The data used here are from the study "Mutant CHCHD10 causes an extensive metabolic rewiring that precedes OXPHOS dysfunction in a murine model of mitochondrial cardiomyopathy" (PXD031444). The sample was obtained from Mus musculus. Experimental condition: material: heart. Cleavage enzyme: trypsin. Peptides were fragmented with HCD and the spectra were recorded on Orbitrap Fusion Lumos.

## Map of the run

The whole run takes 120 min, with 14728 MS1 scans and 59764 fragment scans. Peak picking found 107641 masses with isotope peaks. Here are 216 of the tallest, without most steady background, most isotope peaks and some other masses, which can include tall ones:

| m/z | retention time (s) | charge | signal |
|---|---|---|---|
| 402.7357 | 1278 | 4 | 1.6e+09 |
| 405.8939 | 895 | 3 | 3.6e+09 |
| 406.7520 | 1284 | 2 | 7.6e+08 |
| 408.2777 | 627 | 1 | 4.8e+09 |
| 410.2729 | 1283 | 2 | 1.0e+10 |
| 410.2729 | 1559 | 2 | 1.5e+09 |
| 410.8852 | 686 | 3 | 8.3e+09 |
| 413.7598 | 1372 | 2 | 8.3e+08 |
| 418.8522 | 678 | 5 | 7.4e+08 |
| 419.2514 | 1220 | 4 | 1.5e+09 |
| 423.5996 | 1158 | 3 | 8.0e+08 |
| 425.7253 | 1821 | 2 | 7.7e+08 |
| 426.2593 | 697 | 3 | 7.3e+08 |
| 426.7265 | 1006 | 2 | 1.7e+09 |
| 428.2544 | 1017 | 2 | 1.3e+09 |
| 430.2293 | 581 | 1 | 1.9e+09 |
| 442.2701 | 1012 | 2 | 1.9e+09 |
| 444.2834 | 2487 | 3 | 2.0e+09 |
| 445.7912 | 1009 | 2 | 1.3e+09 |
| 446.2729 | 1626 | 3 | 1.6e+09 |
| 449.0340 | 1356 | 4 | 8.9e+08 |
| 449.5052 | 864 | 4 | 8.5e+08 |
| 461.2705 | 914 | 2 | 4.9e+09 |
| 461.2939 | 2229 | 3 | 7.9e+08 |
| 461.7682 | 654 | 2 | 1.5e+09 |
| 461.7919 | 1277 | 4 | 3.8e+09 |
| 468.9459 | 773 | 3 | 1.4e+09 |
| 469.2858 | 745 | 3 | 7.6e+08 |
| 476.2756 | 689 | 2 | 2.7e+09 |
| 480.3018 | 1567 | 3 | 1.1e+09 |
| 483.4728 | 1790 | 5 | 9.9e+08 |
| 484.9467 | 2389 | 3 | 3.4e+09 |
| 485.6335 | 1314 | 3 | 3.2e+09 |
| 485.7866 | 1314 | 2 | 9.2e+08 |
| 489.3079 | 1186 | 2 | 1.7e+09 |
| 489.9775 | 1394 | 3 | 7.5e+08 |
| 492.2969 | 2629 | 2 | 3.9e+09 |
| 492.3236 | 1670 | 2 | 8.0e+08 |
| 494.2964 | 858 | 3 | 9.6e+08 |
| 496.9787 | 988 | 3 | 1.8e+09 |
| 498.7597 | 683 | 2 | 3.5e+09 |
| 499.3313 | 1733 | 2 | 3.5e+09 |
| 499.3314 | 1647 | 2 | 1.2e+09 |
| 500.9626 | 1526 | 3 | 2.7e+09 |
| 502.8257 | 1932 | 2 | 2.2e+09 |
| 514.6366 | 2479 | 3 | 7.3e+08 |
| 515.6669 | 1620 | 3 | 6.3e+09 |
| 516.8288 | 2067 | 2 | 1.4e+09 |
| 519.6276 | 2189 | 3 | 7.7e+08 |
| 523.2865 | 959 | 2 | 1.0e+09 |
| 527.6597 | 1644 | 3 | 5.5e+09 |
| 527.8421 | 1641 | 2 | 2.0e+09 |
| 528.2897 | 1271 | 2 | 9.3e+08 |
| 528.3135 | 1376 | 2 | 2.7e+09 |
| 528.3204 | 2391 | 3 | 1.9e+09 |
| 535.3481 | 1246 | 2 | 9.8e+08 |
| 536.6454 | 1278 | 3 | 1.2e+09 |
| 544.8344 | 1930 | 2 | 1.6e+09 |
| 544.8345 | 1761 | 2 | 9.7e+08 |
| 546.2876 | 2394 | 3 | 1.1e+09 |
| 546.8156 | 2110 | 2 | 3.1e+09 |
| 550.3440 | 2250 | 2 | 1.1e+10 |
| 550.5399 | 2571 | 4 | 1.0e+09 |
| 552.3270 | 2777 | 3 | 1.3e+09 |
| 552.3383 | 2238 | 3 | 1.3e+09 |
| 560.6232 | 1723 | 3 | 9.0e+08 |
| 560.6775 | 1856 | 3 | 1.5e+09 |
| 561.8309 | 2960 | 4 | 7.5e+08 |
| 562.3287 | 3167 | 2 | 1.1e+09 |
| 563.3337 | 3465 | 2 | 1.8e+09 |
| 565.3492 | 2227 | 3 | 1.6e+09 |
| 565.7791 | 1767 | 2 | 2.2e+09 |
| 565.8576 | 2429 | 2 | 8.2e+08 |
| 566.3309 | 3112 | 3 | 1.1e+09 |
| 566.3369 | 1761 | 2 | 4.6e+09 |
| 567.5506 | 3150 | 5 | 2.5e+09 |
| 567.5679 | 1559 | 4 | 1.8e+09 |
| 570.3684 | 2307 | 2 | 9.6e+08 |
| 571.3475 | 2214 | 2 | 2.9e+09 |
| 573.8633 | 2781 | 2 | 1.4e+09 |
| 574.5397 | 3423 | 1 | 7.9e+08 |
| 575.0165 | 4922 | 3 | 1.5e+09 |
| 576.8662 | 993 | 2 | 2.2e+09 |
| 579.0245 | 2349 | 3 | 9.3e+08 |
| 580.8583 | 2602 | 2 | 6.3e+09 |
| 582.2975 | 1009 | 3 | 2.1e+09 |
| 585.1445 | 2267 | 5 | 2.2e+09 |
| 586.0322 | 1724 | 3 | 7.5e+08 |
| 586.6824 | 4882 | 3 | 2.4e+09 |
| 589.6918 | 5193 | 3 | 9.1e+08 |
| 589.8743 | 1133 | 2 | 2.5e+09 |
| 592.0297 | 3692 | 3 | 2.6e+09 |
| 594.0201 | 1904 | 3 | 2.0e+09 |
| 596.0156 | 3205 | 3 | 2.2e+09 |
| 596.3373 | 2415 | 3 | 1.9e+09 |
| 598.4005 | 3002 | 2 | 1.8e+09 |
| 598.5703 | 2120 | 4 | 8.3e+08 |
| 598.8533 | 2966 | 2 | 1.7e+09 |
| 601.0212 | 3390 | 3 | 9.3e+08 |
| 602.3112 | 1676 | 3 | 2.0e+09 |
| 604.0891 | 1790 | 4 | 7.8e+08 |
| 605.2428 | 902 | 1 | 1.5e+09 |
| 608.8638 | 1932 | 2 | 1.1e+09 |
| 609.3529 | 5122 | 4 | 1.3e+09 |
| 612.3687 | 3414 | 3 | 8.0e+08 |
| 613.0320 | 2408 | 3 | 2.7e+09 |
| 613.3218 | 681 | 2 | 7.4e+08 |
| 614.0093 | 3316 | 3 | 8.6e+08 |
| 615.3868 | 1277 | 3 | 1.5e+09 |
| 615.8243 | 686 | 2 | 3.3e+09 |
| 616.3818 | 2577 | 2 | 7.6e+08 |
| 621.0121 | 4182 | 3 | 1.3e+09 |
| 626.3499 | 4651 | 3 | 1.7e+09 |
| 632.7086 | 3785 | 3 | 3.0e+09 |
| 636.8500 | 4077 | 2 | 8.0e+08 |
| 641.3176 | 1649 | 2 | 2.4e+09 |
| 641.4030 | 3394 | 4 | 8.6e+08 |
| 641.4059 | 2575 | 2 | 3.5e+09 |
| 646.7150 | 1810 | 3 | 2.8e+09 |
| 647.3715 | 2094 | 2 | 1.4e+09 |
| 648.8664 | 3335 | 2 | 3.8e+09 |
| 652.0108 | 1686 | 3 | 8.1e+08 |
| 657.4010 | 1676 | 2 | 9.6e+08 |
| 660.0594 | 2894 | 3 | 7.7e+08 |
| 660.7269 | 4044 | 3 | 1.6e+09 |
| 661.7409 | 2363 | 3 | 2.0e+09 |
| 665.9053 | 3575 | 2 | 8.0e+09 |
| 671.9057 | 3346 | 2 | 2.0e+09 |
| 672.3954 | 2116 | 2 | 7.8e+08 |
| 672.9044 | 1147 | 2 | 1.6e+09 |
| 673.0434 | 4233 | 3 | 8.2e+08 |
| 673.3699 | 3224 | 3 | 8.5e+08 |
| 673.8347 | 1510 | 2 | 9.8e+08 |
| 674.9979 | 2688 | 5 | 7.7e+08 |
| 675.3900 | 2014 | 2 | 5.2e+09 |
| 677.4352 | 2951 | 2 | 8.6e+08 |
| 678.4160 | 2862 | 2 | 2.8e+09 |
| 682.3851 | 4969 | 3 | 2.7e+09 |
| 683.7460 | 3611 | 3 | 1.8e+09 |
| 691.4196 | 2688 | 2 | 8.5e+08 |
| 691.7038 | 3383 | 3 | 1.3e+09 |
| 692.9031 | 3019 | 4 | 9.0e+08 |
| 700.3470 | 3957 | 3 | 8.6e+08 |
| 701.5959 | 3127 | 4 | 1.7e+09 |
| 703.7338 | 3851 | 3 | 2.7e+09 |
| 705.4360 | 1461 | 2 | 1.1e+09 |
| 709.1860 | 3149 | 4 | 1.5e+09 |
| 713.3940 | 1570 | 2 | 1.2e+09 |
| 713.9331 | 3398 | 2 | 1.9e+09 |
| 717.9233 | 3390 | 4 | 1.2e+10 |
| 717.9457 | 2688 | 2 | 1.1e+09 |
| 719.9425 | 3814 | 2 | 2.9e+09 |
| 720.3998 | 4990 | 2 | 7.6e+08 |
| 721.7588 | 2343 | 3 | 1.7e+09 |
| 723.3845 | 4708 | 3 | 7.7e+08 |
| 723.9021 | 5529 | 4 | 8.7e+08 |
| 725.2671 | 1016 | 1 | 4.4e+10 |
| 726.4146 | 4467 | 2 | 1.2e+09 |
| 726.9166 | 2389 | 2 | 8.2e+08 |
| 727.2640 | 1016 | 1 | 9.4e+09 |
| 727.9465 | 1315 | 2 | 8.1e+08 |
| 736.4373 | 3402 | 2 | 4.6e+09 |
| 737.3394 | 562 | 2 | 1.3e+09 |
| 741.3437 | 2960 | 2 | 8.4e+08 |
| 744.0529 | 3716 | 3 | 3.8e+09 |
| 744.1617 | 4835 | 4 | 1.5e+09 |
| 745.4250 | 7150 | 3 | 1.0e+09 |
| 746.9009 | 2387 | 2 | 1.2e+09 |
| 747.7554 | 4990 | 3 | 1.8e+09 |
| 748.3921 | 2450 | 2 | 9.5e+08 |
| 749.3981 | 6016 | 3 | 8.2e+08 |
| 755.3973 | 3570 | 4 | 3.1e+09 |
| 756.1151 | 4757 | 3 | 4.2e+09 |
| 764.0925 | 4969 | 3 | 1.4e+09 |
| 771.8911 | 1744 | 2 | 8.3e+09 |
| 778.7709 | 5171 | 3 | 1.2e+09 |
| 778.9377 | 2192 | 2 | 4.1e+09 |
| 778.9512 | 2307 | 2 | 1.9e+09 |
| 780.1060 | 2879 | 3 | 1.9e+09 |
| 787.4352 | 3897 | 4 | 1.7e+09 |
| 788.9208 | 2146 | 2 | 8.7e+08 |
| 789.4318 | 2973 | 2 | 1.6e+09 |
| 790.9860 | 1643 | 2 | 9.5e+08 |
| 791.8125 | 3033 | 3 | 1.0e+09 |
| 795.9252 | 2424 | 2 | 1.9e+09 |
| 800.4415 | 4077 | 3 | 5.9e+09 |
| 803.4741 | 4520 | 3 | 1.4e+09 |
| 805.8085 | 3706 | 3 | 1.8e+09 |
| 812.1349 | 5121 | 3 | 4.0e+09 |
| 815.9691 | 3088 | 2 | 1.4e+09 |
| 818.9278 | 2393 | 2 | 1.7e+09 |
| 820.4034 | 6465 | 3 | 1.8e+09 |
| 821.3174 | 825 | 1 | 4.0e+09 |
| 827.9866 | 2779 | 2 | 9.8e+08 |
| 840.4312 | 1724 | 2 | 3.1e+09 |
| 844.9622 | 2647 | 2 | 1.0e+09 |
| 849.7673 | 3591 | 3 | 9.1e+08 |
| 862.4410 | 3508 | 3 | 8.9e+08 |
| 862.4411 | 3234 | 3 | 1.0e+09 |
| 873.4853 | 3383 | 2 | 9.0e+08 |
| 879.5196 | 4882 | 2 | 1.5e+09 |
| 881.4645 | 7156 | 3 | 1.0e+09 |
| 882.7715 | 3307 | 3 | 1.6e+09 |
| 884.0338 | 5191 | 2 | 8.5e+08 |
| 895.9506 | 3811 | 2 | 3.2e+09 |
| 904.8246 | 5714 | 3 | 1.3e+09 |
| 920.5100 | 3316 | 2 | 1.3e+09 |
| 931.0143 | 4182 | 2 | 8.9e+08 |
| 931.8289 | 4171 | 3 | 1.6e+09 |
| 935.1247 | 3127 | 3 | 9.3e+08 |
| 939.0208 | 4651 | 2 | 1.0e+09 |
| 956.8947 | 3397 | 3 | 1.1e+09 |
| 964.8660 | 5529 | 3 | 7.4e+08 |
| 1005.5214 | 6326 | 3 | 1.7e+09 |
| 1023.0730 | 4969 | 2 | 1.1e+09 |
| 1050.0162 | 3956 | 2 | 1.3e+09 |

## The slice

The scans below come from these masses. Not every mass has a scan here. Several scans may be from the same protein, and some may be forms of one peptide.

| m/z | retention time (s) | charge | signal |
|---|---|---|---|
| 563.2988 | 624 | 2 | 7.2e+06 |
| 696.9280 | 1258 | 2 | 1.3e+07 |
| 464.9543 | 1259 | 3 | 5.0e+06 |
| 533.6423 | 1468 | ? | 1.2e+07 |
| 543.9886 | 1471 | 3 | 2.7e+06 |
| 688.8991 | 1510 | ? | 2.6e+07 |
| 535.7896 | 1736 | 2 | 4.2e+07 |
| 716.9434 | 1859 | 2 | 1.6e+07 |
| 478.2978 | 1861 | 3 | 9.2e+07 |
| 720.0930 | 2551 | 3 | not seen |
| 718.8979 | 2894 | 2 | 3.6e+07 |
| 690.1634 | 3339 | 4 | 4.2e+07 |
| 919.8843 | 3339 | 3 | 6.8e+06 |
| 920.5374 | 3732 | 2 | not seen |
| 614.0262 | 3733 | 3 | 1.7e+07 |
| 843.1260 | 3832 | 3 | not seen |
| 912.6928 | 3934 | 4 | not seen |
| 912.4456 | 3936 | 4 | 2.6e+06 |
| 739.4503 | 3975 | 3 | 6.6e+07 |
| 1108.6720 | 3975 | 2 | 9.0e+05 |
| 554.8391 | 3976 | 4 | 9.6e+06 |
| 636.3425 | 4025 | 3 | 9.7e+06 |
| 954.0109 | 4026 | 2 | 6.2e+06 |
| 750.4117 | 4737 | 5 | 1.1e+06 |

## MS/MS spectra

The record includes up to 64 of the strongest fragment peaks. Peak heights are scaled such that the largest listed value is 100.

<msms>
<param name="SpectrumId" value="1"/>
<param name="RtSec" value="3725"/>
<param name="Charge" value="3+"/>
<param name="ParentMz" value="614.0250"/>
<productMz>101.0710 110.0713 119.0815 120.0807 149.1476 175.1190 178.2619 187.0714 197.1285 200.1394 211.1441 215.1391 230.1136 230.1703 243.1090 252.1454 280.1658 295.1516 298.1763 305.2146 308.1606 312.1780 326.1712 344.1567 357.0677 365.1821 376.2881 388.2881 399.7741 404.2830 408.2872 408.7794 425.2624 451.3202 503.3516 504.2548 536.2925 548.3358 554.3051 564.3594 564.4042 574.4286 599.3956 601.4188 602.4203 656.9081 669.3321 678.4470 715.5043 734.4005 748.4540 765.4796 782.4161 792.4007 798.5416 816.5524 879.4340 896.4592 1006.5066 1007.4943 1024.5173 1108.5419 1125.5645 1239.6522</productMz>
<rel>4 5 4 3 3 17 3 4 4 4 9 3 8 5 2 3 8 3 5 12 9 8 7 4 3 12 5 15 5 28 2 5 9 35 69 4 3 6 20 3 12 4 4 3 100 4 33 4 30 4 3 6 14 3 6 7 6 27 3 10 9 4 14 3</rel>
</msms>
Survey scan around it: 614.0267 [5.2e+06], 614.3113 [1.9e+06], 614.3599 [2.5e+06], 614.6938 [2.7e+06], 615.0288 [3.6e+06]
Fragment ions: 101.0710 [imm(Q)]; 110.0713 [imm(H)]; 175.1190 [y1]; 197.1285 [internal IT-18]; 215.1391 [internal IT]; 230.1136 [internal TQ]; 243.1090 [internal QN]; 295.1516 [y2-17]; 305.2146 [tag ion]; 312.1780 [y2]; 344.1567 [internal TQN]; 376.2881 [a1]; 404.2830 [b1]; 425.2624 [y3]; 503.3516 [b2]; 536.2925 [y4-18]; 554.3051 [y4]; 574.4286 [a3]; 602.4203 [b3]; 669.3321 [y5]; 715.5043 [b4]; 782.4161 [y6]; 798.5416 [b5-18]; 816.5524 [b5]; 879.4340 [y7-17]; 896.4592 [y7]; 1006.5066 [y8-18]; 1007.4943 [y8-17]; 1024.5173 [y8]; 1108.5419 [y9-17]; 1125.5645 [y9]
Possible sequences: {"(tmtpro)-VVVITQNIDELHR": "99%"}

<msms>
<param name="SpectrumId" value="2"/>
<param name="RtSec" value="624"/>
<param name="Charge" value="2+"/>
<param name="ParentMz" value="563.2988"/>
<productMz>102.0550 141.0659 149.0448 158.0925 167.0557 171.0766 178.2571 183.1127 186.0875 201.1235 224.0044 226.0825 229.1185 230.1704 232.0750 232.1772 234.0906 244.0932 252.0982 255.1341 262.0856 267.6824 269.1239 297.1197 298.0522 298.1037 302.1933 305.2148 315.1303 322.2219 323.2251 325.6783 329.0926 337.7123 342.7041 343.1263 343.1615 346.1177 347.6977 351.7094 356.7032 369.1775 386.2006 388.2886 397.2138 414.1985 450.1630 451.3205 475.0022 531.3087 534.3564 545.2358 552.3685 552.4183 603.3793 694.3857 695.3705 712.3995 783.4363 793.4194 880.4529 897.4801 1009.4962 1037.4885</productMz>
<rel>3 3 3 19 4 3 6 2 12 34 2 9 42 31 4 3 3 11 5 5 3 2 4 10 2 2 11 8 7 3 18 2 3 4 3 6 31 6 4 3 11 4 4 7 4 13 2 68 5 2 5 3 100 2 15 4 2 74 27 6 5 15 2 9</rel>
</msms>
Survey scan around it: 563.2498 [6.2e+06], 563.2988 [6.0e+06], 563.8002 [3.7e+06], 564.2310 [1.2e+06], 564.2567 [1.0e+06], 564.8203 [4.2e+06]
Fragment ions: 102.0550 [imm(E)]; 158.0925 [internal NA-28]; 186.0875 [internal NA]; 201.1235 [a2]; 226.0825 [internal EN-18]; 229.1185 [b2]; 232.0750 [internal AC(cam)]; 234.0906 [internal C(cam)T-28]; 244.0932 [internal EN]; 262.0856 [internal C(cam)T]; 297.1197 [internal ENA-18]; 305.2148 [tag ion]; 315.1303 [internal ENA]; 343.1615 [b3]; 346.1177 [internal NAC(cam)]; 386.2006 [a4]; 414.1985 [b4]; 451.3205 [y1]; 534.3564 [y2-18]; 552.3685 [y2]; 694.3857 [y3-18]; 695.3705 [y3-17]; 712.3995 [y3]; 783.4363 [y4]; 880.4529 [y5-17]; 897.4801 [y5]; 1009.4962 [y6-17]
Possible sequences: {"VENAC(cam)TK(tmtpro)": "98%"}

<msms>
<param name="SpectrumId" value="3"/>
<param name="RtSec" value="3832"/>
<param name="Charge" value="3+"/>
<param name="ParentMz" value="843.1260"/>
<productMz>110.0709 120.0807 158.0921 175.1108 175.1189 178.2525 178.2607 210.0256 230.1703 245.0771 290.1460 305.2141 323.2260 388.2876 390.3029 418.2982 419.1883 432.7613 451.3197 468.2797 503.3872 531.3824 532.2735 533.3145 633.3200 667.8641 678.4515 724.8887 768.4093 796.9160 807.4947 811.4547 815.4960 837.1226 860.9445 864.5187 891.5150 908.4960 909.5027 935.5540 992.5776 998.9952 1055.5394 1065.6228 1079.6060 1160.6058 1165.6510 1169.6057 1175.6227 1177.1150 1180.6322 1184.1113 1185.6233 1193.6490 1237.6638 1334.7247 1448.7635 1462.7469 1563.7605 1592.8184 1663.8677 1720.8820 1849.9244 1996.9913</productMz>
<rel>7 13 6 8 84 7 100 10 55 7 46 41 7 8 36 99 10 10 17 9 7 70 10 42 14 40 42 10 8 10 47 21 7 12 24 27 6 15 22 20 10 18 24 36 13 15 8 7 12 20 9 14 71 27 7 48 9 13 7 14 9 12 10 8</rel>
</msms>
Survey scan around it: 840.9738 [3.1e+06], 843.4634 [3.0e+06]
Fragment ions: 120.0807 [imm(F)]; 158.0921 [y1-17]; 175.1189 [y1]; 245.0771 [internal ED]; 290.1460 [y2]; 305.2141 [tag ion]; 390.3029 [a1]; 418.2982 [b1]; 419.1883 [y3]; 503.3872 [a2]; 531.3824 [b2]; 532.2735 [y4]; 533.3145 [y6(2+)]; 633.3200 [y5]; 667.8641 [y9(2+)]; 678.4515 [b3]; 724.8887 [y10(2+)]; 768.4093 [y11(2+)]; 796.9160 [y12(2+)]; 807.4947 [b4]; 837.1226 [prec-18(3+)]; 860.9445 [y14(2+)]; 864.5187 [b5]; 935.5540 [b6]; 992.5776 [b7]; 998.9952 [y16(2+)]; 1055.5394 [y17(2+)]; 1065.6228 [y6]; 1079.6060 [b8]; 1165.6510 [a9]; 1193.6490 [b9]; 1237.6638 [y8]; 1334.7247 [y9]; 1448.7635 [y10]; 1462.7469 [b12]; 1592.8184 [y12]; 1663.8677 [y13]; 1720.8820 [y14]; 1849.9244 [y15]; 1996.9913 [y16]
Possible sequences: {"(tmtpro)-LLFEGAGSNPGDK(tmtpro)TLEDR": "99%"}

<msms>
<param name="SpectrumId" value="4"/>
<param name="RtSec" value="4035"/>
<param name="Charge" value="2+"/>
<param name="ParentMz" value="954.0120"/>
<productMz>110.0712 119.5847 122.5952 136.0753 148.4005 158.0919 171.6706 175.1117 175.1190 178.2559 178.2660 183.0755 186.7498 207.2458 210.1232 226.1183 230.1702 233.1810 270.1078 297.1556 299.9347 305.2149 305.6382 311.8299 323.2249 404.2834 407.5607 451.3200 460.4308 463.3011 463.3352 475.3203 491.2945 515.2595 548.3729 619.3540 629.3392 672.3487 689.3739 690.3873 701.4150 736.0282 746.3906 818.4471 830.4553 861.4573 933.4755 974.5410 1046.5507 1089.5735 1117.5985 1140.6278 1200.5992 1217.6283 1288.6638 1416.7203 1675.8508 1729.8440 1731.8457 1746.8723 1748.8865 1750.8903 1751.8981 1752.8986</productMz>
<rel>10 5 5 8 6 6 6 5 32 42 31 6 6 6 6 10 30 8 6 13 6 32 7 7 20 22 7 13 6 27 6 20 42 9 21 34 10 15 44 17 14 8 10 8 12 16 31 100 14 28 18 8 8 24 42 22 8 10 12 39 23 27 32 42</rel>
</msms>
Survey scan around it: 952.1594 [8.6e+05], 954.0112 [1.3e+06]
Fragment ions: 158.0919 [y1-17]; 175.1190 [y1]; 226.1183 [internal PQ]; 297.1556 [internal PQA]; 305.2149 [tag ion]; 463.3011 [a1]; 491.2945 [b1]; 515.2595 [internal PQAFA]; 619.3540 [b2]; 672.3487 [y6-17]; 689.3739 [y6]; 690.3873 [b3]; 818.4471 [b4]; 861.4573 [y8]; 933.4755 [b5]; 974.5410 [y9]; 1046.5507 [b6]; 1089.5735 [y10]; 1117.5985 [b7]; 1200.5992 [y11-17]; 1217.6283 [y11]; 1288.6638 [y12]; 1416.7203 [y13]
Possible sequences: {"(tmtpro)-WQAQDLATPQAFAR": "99%"}

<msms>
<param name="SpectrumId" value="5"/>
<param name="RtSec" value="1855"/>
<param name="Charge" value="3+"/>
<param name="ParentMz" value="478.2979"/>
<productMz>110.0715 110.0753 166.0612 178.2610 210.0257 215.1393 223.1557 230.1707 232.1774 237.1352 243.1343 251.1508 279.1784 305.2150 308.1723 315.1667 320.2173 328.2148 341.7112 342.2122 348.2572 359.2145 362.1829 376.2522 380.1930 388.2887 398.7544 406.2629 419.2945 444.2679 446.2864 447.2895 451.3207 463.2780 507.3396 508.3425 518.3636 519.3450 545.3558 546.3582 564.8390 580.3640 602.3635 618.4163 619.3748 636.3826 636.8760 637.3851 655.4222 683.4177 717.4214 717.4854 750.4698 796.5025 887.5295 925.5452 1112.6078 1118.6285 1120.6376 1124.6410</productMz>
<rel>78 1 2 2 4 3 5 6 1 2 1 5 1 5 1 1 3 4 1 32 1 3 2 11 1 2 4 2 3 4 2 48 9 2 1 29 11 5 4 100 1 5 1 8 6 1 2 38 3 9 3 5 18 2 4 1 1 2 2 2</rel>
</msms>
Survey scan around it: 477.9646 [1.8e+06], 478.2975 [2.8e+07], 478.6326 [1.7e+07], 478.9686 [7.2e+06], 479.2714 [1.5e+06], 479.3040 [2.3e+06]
Fragment ions: 110.0715 [imm(H)]; 215.1393 [internal LE-28]; 223.1557 [internal HL-28]; 237.1352 [internal VH]; 243.1343 [internal LE]; 251.1508 [internal HL]; 305.2150 [tag ion]; 308.1723 [internal AVH]; 342.2122 [b4(2+)]; 348.2572 [a1]; 362.1829 [internal HLE-18]; 376.2522 [b1]; 380.1930 [internal HLE]; 398.7544 [b5(2+)]; 419.2945 [a2]; 444.2679 [y5(2+)]; 447.2895 [b2]; 451.3207 [y1]; 463.2780 [b6(2+)]; 508.3425 [y2]; 518.3636 [a3]; 546.3582 [b3]; 619.3748 [y3-18]; 637.3851 [y3]; 655.4222 [a4]; 683.4177 [b4]; 750.4698 [y4]; 796.5025 [b5]; 887.5295 [y5]; 925.5452 [b6]
Possible sequences: {"(tmtpro)-AAVHLEGK(tmtpro)": "99%"}

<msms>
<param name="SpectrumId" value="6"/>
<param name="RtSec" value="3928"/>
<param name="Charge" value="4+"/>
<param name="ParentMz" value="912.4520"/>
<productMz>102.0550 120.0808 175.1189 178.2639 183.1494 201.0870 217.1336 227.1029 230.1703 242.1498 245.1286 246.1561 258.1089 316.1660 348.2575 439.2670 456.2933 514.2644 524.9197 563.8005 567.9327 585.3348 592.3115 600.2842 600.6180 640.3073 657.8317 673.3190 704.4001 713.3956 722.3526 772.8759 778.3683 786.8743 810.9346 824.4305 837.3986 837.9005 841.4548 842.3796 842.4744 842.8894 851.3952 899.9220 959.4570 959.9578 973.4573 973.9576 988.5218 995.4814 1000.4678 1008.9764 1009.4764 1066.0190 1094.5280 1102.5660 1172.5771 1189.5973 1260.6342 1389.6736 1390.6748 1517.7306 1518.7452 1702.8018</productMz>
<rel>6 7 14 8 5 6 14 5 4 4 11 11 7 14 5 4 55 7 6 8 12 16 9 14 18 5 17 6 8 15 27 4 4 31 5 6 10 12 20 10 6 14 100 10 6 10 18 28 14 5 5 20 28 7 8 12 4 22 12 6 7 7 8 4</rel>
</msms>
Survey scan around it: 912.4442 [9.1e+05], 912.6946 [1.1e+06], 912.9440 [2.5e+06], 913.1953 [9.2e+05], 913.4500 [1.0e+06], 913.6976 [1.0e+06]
Fragment ions: 102.0550 [imm(E)]; 120.0808 [imm(F)]; 175.1189 [y1]; 201.0870 [internal AE]; 217.1336 [internal PF-28]; 227.1029 [internal EP]; 242.1498 [internal ALG]; 245.1286 [internal PF]; 246.1561 [y2]; 258.1089 [internal QE]; 316.1660 [internal PFA]; 439.2670 [y4-17]; 456.2933 [y4]; 514.2644 [b6(2+)]; 524.9197 [b11(3+)]; 563.8005 [b7(2+)]; 567.9327 [b12(3+)]; 585.3348 [y5]; 592.3115 [b8(2+)]; 600.2842 [b13(3+)]; 600.6180 [b13(3+) iso1]; 657.8317 [b9(2+)]; 704.4001 [b3]; 713.3956 [y6]; 722.3526 [b10(2+)]; 778.3683 [b11-17(2+)]; 786.8743 [b11(2+)]; 824.4305 [b4-17]; 841.4548 [b4]; 842.8894 [b12-17(2+)]; 851.3952 [b12(2+)]; 899.9220 [b13(2+)]; 973.4573 [b14(2+)]; 973.9576 [b14(2+) iso1]; 988.5218 [y8]; 1000.4678 [b15-17(2+)]; 1008.9764 [b15(2+)]; 1009.4764 [b15(2+) iso1]; 1102.5660 [y9]; 1172.5771 [y10-17]; 1189.5973 [y10]; 1260.6342 [y11]; 1389.6736 [y12]; 1390.6748 [y12 iso1]; 1517.7306 [y14]; 1518.7452 [y14 iso1]
Possible sequences: {"(tmtpro)-QRDHGEVGMEEEPFALGAEASNFQQEPIAR": "90%"}

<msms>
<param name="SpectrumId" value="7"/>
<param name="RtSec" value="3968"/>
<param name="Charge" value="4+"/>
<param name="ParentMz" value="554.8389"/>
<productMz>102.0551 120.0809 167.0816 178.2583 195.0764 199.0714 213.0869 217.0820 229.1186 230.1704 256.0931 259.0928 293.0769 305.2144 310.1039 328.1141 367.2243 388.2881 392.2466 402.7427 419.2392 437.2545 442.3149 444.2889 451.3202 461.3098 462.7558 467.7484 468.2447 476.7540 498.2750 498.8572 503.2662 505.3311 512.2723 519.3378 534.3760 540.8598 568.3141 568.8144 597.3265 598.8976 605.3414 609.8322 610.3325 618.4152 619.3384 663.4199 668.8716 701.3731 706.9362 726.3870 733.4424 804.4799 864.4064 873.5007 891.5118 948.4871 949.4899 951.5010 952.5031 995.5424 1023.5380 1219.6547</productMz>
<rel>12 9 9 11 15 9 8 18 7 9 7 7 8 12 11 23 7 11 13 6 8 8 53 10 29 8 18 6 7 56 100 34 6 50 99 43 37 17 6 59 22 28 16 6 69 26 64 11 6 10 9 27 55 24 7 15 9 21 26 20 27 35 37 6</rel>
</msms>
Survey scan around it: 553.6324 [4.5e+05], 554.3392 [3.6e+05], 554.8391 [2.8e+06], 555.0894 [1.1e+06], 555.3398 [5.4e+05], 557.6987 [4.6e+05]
Fragment ions: 102.0551 [imm(E)]; 305.2144 [tag ion]; 392.2466 [b1]; 442.3149 [y2(2+)]; 451.3202 [y1]; 498.8572 [y3(2+)]; 505.3311 [b2]; 534.3760 [y4(2+)]; 598.8976 [y5(2+)]; 618.4152 [b3]; 663.4199 [y6(2+)]; 706.9362 [y7(2+)]; 733.4424 [b4]; 804.4799 [b5]; 873.5007 [b6-18]; 891.5118 [b6]
Possible sequences: {"(tmtpro)-SLLDASEEAIK(tmtpro)K(tmtpro)": "99%"}

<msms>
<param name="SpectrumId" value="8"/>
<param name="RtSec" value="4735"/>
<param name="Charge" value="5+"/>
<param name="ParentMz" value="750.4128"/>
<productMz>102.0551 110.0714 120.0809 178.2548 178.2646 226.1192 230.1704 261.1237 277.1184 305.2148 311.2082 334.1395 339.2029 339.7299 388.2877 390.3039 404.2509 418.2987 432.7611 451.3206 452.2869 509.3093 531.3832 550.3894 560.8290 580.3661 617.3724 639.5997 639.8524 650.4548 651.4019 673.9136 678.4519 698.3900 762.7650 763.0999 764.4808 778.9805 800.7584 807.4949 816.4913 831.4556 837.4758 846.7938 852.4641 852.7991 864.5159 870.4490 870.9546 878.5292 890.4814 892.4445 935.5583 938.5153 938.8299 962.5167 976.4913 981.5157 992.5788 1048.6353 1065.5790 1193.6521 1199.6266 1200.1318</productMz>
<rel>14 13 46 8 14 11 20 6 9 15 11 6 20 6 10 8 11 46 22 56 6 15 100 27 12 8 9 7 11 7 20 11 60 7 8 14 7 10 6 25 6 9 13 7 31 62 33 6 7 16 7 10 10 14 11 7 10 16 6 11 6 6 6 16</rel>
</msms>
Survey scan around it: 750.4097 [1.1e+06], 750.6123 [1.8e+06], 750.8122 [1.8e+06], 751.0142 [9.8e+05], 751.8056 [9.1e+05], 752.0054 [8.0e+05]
Relative to scan 3, the neutral mass is about 1220.67 Da heavier. The peaks in common include that scan's b1, b2, b3, b4, b5, b6, b7 and b9.
Fragment ions: 102.0551 [imm(E)]; 110.0714 [imm(H)]; 120.0809 [imm(F)]; 277.1184 [internal FE]; 305.2148 [tag ion]; 334.1395 [internal FEG]; 390.3039 [a1]; 418.2987 [b1]; 451.3206 [y1]; 531.3832 [b2]; 550.3894 [y2]; 650.4548 [a3]; 678.4519 [b3]; 698.3900 [y8(2+)]; 762.7650 [y13(3+)]; 763.0999 [y13(3+) iso1]; 807.4949 [b4]; 816.4913 [y4]; 852.4641 [y16(3+)]; 852.7991 [y16(3+) iso1]; 864.5159 [b5]; 890.4814 [y17(3+)]; 935.5583 [b6]; 992.5788 [b7]; 1193.6521 [b9]
Possible sequences: {"(tmtpro)-LLFEGAGSNPGDK(tmtpro)TLEDRFFEHEVK(tmtpro)": "99%"}

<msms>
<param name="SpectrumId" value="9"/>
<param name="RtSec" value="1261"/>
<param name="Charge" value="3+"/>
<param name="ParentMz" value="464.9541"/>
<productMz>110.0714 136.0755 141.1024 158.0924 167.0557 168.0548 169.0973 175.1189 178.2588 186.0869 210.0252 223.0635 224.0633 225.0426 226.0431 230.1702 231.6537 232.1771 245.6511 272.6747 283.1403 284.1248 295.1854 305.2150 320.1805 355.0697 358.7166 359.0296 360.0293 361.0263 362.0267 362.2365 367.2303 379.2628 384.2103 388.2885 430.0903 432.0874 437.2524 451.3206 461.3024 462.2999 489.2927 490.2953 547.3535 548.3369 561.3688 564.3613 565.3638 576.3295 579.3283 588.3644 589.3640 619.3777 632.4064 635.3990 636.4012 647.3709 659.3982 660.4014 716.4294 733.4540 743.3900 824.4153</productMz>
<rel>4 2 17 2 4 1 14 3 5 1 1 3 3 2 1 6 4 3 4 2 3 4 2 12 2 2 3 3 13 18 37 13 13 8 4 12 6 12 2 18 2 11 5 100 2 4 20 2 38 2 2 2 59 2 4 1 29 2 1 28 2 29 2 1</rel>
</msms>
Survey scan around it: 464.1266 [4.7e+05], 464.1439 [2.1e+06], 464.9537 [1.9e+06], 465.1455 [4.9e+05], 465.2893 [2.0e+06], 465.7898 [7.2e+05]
Fragment ions: 141.1024 [internal AP-28]; 158.0924 [internal AN-28]; 169.0973 [internal AP]; 186.0869 [internal AN]; 283.1403 [internal PAN]; 305.2150 [tag ion]; 358.7166 [y4-17(2+)]; 362.2365 [b1]; 367.2303 [y4(2+)]; 451.3206 [y1]; 462.2999 [a2]; 490.2953 [b2]; 547.3535 [y2-18]; 548.3369 [y2-17]; 561.3688 [a3]; 565.3638 [y2]; 589.3640 [b3]; 619.3777 [y3-17]; 632.4064 [a4]; 636.4012 [y3]; 660.4014 [b4]; 716.4294 [y4-17]; 733.4540 [y4]
Possible sequences: {"(tmtpro)-GQVAPANK(tmtpro)": "99%"}

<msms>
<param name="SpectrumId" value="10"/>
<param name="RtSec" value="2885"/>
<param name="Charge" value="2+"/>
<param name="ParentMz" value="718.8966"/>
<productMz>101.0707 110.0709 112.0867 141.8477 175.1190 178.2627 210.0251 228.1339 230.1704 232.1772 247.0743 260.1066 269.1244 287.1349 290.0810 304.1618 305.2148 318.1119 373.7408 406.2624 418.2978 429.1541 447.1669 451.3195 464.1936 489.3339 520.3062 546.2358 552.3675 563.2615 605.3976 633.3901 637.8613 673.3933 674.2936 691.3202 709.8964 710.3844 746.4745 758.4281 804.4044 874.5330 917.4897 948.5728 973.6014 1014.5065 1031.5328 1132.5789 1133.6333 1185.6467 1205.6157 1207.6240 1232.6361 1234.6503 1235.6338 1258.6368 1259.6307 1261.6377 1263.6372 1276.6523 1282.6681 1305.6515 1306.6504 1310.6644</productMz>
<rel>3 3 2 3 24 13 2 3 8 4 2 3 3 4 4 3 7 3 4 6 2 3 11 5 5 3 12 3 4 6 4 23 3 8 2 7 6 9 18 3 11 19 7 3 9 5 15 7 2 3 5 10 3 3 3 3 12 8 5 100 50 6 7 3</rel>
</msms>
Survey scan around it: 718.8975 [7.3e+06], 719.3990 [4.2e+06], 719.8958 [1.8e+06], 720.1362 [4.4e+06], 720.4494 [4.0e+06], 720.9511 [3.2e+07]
Fragment ions: 101.0707 [imm(Q)]; 112.0867 [imm(R-17)]; 175.1190 [y1]; 287.1349 [y2-17]; 304.1618 [y2]; 305.2148 [tag ion]; 406.2624 [b1]; 447.1669 [y3-17]; 464.1936 [y3]; 520.3062 [b2]; 546.2358 [y4-17]; 563.2615 [y4]; 605.3976 [a3]; 633.3901 [b3]; 674.2936 [y5-17]; 691.3202 [y5]; 709.8964 [prec-18(2+)]; 710.3844 [prec-17(2+)]; 746.4745 [b4]; 804.4044 [y6]; 874.5330 [b5]; 917.4897 [y7]; 973.6014 [b6]; 1014.5065 [y8-17]; 1031.5328 [y8]; 1133.6333 [b7]
Possible sequences: {"(tmtpro)-TNLLQVC(cam)ER": "99%"}

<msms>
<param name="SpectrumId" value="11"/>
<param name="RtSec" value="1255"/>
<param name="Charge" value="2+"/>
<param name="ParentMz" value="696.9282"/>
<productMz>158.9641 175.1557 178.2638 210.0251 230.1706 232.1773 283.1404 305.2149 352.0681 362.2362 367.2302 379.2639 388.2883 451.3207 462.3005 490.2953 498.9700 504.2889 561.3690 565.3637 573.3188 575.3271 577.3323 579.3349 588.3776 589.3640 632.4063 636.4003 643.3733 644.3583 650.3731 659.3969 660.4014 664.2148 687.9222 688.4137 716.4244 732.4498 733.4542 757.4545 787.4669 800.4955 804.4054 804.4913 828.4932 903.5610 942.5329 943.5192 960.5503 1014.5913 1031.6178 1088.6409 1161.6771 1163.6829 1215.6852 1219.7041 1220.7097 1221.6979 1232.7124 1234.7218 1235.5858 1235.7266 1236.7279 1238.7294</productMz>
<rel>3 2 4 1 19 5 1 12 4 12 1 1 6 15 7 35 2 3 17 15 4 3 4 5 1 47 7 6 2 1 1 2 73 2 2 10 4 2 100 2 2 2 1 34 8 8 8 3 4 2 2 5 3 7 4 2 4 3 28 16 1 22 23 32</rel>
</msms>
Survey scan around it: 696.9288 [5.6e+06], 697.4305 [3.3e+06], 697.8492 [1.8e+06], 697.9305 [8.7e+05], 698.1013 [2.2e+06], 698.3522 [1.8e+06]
Same neutral mass as scan 9, at another charge and at about the same time. The peaks in common include that scan's b2, b3, b4, y1, y2, y3, y4 and y4(2+).
Fragment ions: 283.1404 [internal PAN]; 305.2149 [tag ion]; 362.2362 [b1]; 367.2302 [y4(2+)]; 451.3207 [y1]; 462.3005 [a2]; 490.2953 [b2]; 561.3690 [a3]; 565.3637 [y2]; 589.3640 [b3]; 632.4063 [a4]; 636.4003 [y3]; 643.3733 [b4-17]; 660.4014 [b4]; 687.9222 [prec-18(2+)]; 688.4137 [prec-17(2+)]; 716.4244 [y4-17]; 733.4542 [y4]; 757.4545 [b5]; 787.4669 [y5-17]; 800.4955 [a6]; 804.4913 [y5]; 828.4932 [b6]; 903.5610 [y6]; 942.5329 [b7]; 1014.5913 [y7-17]; 1031.6178 [y7]
Possible sequences: {"(tmtpro)-GQVAPANK(tmtpro)": "99%"}

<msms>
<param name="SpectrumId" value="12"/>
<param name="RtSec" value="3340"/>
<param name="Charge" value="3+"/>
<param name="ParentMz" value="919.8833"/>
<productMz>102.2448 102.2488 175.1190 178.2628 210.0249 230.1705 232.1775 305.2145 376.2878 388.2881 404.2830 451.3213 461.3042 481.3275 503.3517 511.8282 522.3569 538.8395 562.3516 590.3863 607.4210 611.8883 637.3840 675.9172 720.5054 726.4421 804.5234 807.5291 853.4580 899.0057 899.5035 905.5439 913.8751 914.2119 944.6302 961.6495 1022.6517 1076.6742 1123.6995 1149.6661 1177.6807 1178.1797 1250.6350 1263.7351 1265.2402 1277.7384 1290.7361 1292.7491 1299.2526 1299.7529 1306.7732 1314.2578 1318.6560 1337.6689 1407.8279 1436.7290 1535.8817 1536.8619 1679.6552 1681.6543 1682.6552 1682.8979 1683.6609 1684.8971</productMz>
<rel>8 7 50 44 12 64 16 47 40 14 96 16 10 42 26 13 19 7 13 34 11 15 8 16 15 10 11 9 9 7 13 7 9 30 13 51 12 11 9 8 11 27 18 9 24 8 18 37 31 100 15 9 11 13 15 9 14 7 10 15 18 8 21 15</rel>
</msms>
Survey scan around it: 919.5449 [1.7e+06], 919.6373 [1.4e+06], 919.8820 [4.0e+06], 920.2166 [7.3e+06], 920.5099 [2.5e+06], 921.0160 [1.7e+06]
Fragment ions: 175.1190 [y1]; 305.2145 [tag ion]; 376.2878 [a1]; 404.2830 [b1]; 461.3042 [b2]; 481.3275 [y5(2+)]; 511.8282 [b4(2+)]; 538.8395 [y6(2+)]; 562.3516 [b5(2+)]; 607.4210 [y2]; 611.8883 [b6(2+)]; 675.9172 [b7(2+)]; 720.5054 [y3]; 726.4421 [b8(2+)]; 899.0057 [b11(2+)]; 899.5035 [b11(2+) iso1]; 913.8751 [prec-18(3+)]; 914.2119 [prec-17(3+)]; 944.6302 [y5-17]; 961.6495 [y5]; 1022.6517 [b4]; 1076.6742 [y6]; 1123.6995 [b5]; 1177.6807 [y15(2+)]; 1178.1797 [y15(2+) iso1]; 1306.7732 [y8]; 1535.8817 [y10]
Possible sequences: {"(tmtpro)-VGK(tmtpro)ETVQTTEDQILK(tmtpro)R": "99%"}
Probable second peptide in the scan: (tmtpro)-VVSPWNSEDAK(tmtpro), charge 2, m/z 920.51; its peaks: 451.3213 [y1]; 503.3517 [b2]; 522.3569 [y2]; 590.3863 [b3]; 637.3840 [y3]; 853.4580 [y5]; 1250.6350 [y8]; 1318.6560 [b9]; 1337.6689 [y9]; 1436.7290 [y10]

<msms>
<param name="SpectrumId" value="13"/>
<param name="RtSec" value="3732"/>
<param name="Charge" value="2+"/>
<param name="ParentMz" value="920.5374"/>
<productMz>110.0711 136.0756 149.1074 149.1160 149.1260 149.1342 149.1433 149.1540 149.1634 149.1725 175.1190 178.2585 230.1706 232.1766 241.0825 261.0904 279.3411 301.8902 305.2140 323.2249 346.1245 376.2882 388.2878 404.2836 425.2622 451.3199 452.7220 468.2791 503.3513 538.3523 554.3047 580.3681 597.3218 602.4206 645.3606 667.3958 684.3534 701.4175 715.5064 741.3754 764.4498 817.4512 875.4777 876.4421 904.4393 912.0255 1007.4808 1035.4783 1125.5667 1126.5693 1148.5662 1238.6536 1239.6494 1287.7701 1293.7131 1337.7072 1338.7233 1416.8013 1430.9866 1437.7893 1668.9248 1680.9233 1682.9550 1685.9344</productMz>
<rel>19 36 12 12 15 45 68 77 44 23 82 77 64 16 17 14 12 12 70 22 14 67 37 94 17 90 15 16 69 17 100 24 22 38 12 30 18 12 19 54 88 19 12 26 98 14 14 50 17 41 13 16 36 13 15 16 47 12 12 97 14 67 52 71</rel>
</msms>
Same neutral mass as scan 1, at another charge and at about the same time. Shared peaks include that scan's b1, b2, b3, b4, y1, y3, y4 and y9.
Fragment ions: 110.0711 [imm(H)]; 175.1190 [y1]; 305.2140 [tag ion]; 376.2882 [a1]; 404.2836 [b1]; 425.2622 [y3]; 503.3513 [b2]; 554.3047 [y4]; 602.4206 [b3]; 715.5064 [b4]; 912.0255 [prec-17(2+)]; 1125.5667 [y9]; 1238.6536 [y10]; 1337.7072 [y11]
Possible sequences: {"(tmtpro)-VVVITQNIDELHR": "99%"}

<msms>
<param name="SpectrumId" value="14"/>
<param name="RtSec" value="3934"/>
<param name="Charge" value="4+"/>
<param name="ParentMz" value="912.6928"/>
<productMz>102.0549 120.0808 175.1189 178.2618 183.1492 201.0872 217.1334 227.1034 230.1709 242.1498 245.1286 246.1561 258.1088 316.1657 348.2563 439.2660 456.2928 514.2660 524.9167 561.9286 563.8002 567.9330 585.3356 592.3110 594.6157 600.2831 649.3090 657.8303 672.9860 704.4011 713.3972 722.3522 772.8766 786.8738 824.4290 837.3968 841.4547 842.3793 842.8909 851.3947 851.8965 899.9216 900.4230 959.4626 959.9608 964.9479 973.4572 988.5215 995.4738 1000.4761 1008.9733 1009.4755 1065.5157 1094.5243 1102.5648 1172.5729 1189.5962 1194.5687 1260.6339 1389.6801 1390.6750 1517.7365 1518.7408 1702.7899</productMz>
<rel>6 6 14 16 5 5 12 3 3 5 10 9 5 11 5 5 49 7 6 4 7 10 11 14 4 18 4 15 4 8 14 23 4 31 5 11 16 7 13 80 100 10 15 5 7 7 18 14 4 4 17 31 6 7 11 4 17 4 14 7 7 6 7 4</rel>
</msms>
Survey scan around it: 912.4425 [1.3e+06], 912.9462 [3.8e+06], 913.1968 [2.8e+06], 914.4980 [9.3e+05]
Fragment ions: 102.0549 [imm(E)]; 120.0808 [imm(F)]; 175.1189 [y1]; 201.0872 [internal AE]; 217.1334 [internal PF-28]; 227.1034 [internal EP]; 242.1498 [internal ALG]; 245.1286 [internal PF]; 246.1561 [y2]; 258.1088 [internal QE]; 316.1657 [internal PFA]; 439.2660 [y4-17]; 456.2928 [y4]; 514.2660 [b6(2+)]; 524.9167 [b11(3+)]; 563.8002 [b7(2+)]; 567.9330 [b12(3+)]; 585.3356 [y5]; 592.3110 [b8(2+)]; 600.2831 [b13(3+)]; 649.3090 [b14(3+)]; 657.8303 [b9(2+)]; 672.9860 [b15(3+)]; 704.4011 [b3]; 713.3972 [y6]; 722.3522 [b10(2+)]; 786.8738 [b11(2+)]; 824.4290 [b4-17]; 841.4547 [b4]; 851.3947 [b12(2+)]; 851.8965 [b12(2+) iso1]; 899.9216 [b13(2+)]; 900.4230 [b13(2+) iso1]; 964.9479 [b14-17(2+)]; 973.4572 [b14(2+)]; 988.5215 [y8]; 1008.9733 [b15(2+)]; 1009.4755 [b15(2+) iso1]; 1065.5157 [b16(2+)]; 1102.5648 [y9]; 1172.5729 [y10-17]; 1189.5962 [y10]; 1260.6339 [y11]; 1389.6801 [y12]; 1390.6750 [y12 iso1]; 1517.7365 [y14]; 1518.7408 [y14 iso1]
Possible sequences: {"(tmtpro)-QRDHGEVGMEEEPFALGAEASNFQQEPIAR via the M+1 peak": "98%"}

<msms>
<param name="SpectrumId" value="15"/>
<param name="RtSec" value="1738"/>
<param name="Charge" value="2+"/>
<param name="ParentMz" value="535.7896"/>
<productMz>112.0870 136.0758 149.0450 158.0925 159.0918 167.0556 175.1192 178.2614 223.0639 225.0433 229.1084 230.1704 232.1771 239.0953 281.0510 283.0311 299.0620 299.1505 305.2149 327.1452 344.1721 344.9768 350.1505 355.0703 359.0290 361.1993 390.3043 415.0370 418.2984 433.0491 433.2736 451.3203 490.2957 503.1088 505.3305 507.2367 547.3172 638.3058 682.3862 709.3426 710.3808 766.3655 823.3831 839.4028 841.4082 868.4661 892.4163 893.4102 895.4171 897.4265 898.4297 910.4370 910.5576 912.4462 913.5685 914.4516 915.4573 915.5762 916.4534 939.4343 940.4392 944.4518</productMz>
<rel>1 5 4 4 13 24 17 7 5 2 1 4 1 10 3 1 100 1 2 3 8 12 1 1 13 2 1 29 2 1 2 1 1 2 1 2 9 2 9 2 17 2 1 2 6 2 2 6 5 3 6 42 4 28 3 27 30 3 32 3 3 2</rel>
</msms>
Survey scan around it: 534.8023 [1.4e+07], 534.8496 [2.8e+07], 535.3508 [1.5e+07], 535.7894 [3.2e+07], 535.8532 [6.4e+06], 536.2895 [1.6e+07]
Fragment ions: 112.0870 [imm(R-17)]; 136.0758 [imm(Y)]; 158.0925 [y1-17]; 159.0918 [imm(W)]; 175.1192 [y1]; 305.2149 [tag ion]; 344.1721 [y2-17]; 361.1993 [y2]; 433.2736 [b2]; 490.2957 [b3]; 507.2367 [y3-17]; 547.3172 [b4]; 638.3058 [y5]; 682.3862 [a5]; 709.3426 [y6]; 710.3808 [b5]
Possible sequences: {"(tmtpro)-GAGGYWR": "99%"}

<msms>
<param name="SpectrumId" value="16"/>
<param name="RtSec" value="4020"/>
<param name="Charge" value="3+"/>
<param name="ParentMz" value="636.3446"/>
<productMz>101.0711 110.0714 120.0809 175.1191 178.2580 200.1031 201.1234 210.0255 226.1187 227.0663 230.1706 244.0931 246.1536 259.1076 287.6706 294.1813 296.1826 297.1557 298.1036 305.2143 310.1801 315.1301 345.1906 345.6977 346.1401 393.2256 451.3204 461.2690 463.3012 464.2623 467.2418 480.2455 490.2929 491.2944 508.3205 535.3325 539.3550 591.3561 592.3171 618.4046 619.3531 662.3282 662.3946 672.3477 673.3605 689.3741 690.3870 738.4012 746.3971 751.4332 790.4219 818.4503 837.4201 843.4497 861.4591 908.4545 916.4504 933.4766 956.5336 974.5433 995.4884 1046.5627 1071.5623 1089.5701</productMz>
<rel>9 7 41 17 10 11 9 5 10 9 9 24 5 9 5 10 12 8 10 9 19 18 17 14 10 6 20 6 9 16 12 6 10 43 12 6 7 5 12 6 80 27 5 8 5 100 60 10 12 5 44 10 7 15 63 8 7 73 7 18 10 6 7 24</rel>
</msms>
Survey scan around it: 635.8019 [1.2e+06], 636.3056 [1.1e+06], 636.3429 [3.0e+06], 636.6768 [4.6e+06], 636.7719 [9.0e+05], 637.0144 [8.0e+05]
The same neutral mass as scan 4, at another charge and at about the same time. Shared peaks include that scan's b4, b5, b6, y1, y6, y8, y9 and y10.
Fragment ions: 101.0711 [imm(Q)]; 120.0809 [imm(F)]; 175.1191 [y1]; 200.1031 [internal QA]; 226.1187 [internal PQ]; 244.0931 [internal QD]; 246.1536 [y2]; 297.1557 [internal PQA]; 305.2143 [tag ion]; 315.1301 [internal AQD]; 345.1906 [y6(2+)]; 393.2256 [y3]; 463.3012 [a1]; 464.2623 [y4]; 491.2944 [b1]; 591.3561 [a2]; 592.3171 [y5]; 619.3531 [b2]; 662.3946 [a3]; 672.3477 [y6-17]; 673.3605 [b3-17]; 689.3741 [y6]; 690.3870 [b3]; 790.4219 [y7]; 818.4503 [b4]; 843.4497 [y8-18]; 861.4591 [y8]; 916.4504 [b5-17]; 933.4766 [b5]; 956.5336 [y9-18]; 974.5433 [y9]; 1046.5627 [b6]; 1071.5623 [y10-18]; 1089.5701 [y10]
Possible sequences: {"(tmtpro)-WQAQDLATPQAFAR": "99%"}

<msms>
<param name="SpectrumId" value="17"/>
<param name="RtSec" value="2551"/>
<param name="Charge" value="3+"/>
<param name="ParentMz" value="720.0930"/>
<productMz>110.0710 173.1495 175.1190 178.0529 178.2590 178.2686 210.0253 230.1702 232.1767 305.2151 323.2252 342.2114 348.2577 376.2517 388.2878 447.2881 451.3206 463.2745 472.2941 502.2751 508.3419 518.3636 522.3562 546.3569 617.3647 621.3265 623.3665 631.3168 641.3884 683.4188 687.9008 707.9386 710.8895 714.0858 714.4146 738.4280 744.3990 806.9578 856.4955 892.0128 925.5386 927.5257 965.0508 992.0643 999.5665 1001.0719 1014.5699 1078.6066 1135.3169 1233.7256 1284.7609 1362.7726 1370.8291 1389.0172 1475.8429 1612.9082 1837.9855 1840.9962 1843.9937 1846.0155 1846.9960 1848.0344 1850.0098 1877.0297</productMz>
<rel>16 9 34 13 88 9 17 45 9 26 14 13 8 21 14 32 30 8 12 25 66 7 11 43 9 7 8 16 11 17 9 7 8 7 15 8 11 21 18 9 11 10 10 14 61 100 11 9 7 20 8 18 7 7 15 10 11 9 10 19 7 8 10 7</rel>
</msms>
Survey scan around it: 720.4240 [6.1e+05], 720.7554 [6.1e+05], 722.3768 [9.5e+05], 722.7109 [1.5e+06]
Against scan 5, this peptide measures about 725.39 Da heavier. The peaks in common include scan 5's b1, b2, b3, b4, b4(2+), b6 and b6(2+). Moved by the same mass, divided by the ion's charge: that scan's y2 to 1233.7256 (y8 here), y3 to 1362.7726 (y9 here), y4 to 1475.8429 (y10 here), y5 to 1612.9082 (y11 here), y5(2+) to 806.9578 (y11(2+) here).
Fragment ions: 110.0710 [imm(H)]; 175.1190 [y1]; 305.2151 [tag ion]; 342.2114 [b4(2+)]; 348.2577 [a1]; 376.2517 [b1]; 447.2881 [b2]; 463.2745 [b6(2+)]; 502.2751 [y4]; 518.3636 [a3]; 546.3569 [b3]; 617.3647 [y8(2+)]; 631.3168 [y5]; 683.4188 [b4]; 707.9386 [b8(2+)]; 714.0858 [prec-18(3+)]; 714.4146 [prec-17(3+)]; 738.4280 [y10(2+)]; 744.3990 [y6]; 806.9578 [y11(2+)]; 856.4955 [y12(2+)]; 892.0128 [y13(2+)]; 925.5386 [b6]; 1233.7256 [y8]; 1362.7726 [y9]; 1475.8429 [y10]; 1612.9082 [y11]
Possible sequences: {"(tmtpro)-AAVHLEGK(tmtpro)IEQAQR": "99%"}

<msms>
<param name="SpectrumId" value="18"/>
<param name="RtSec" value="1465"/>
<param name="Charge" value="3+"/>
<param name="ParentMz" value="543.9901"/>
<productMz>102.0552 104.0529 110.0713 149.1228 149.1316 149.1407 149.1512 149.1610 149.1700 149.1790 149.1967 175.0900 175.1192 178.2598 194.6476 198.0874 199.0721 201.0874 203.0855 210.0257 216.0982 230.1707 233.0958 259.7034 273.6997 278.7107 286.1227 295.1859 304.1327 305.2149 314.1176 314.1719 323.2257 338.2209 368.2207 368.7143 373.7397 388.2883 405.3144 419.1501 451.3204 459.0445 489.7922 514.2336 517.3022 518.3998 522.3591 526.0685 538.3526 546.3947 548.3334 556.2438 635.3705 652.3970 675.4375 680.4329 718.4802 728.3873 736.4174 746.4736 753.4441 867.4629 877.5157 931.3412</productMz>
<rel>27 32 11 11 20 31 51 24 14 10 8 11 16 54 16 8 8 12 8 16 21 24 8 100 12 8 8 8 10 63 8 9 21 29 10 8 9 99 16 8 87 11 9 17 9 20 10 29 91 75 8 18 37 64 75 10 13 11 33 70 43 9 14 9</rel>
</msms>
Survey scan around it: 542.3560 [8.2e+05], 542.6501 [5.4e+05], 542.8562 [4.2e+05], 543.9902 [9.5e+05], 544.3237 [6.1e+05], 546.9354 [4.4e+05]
Fragment ions: 102.0552 [imm(E)]; 104.0529 [imm(M)]; 175.0900 [internal AM-28]; 198.0874 [internal TN-18]; 201.0874 [internal EA]; 203.0855 [internal AM]; 216.0982 [internal TN]; 233.0958 [internal MT]; 273.6997 [b2(2+)]; 286.1227 [internal AMT-18]; 304.1327 [internal AMT]; 305.2149 [tag ion]; 314.1719 [internal LEA]; 338.2209 [b3(2+)]; 368.2207 [y4-18(2+)]; 368.7143 [y4-17(2+)]; 373.7397 [b4(2+)]; 405.3144 [a1]; 451.3204 [y1]; 518.3998 [a2]; 538.3526 [y2]; 546.3947 [b2]; 635.3705 [y3-17]; 652.3970 [y3]; 675.4375 [b3]; 718.4802 [a4]; 736.4174 [y4-17]; 746.4736 [b4]; 753.4441 [y4]; 867.4629 [y5-17]; 877.5157 [b5]
Possible sequences: {"K(tmtpro)LEAMTNSK(tmtpro)": "85%", "(tmtpro)-KLEAMTNSK(tmtpro)": "10%"}
The doubt is over which residue is modified.

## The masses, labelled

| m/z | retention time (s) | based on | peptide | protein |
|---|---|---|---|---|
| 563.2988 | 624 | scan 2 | VENAC(cam)TK(tmtpro) | Vcl |
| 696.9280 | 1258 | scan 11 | (tmtpro)-GQVAPANK(tmtpro) | Synpo |
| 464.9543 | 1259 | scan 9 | (tmtpro)-GQVAPANK(tmtpro) | Synpo |
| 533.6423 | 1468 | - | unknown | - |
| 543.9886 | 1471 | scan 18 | K(tmtpro)LEAMTNSK(tmtpro) (site uncertain) | Vcl |
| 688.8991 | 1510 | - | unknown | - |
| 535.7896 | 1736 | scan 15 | (tmtpro)-GAGGYWR | Sirt5 |
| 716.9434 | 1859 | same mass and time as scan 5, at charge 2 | (tmtpro)-AAVHLEGK(tmtpro) | Vcl |
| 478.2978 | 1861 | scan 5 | (tmtpro)-AAVHLEGK(tmtpro) | Vcl |
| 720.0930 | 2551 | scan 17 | (tmtpro)-AAVHLEGK(tmtpro)IEQAQR | Vcl |
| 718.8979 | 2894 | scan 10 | (tmtpro)-TNLLQVC(cam)ER | Vcl |
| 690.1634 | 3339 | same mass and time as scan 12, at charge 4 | (tmtpro)-VGK(tmtpro)ETVQTTEDQILK(tmtpro)R | Vcl |
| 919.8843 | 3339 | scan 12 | (tmtpro)-VGK(tmtpro)ETVQTTEDQILK(tmtpro)R | Vcl |
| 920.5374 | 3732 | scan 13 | (tmtpro)-VVVITQNIDELHR | Sirt5 |
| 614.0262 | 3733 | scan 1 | (tmtpro)-VVVITQNIDELHR | Sirt5 |
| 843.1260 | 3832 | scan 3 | (tmtpro)-LLFEGAGSNPGDK(tmtpro)TLEDR | Atp6v0d1 |
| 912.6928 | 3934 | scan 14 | (tmtpro)-QRDHGEVGMEEEPFALGAEASNFQQEPIAR via the M+1 peak | Synpo |
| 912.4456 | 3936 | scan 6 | (tmtpro)-QRDHGEVGMEEEPFALGAEASNFQQEPIAR | Synpo |
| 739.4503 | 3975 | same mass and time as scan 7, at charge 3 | (tmtpro)-SLLDASEEAIK(tmtpro)K(tmtpro) | Vcl |
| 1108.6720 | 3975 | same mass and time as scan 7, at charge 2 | (tmtpro)-SLLDASEEAIK(tmtpro)K(tmtpro) | Vcl |
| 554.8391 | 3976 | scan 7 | (tmtpro)-SLLDASEEAIK(tmtpro)K(tmtpro) | Vcl |
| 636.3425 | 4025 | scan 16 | (tmtpro)-WQAQDLATPQAFAR | Sirt5 |
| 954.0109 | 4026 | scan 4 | (tmtpro)-WQAQDLATPQAFAR | Sirt5 |
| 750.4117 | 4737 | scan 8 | (tmtpro)-LLFEGAGSNPGDK(tmtpro)TLEDRFFEHEVK(tmtpro) | Atp6v0d1 |

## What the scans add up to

- Scans 1, 4, 13, 15 and 16: 3 peptides of NAD-dependent protein deacylase sirtuin-5, mitochondrial (Sirt5, Q8K2C6). These scans cover residues 72-78, 80-93 and 135-147 of its 310 residues.
- Scans 2, 5, 7, 10, 12, 17 and 18: 7 peptides of Vinculin (Vcl, Q64727). These scans cover residues 57-72, 81-87, 373-381, 489-502, 721-732 and 979-987 of its 1066 residues.
- Scans 3 and 8: 2 peptides of V-type proton ATPase subunit d 1 (Atp6v0d1, P51863). These scans cover residues 276-300 of its 351 residues.
- Scans 6, 9, 11 and 14: 2 peptides of Synaptopodin (Synpo, Q8CC35). These scans cover residues 587-594 and 639-668 of its 929 residues.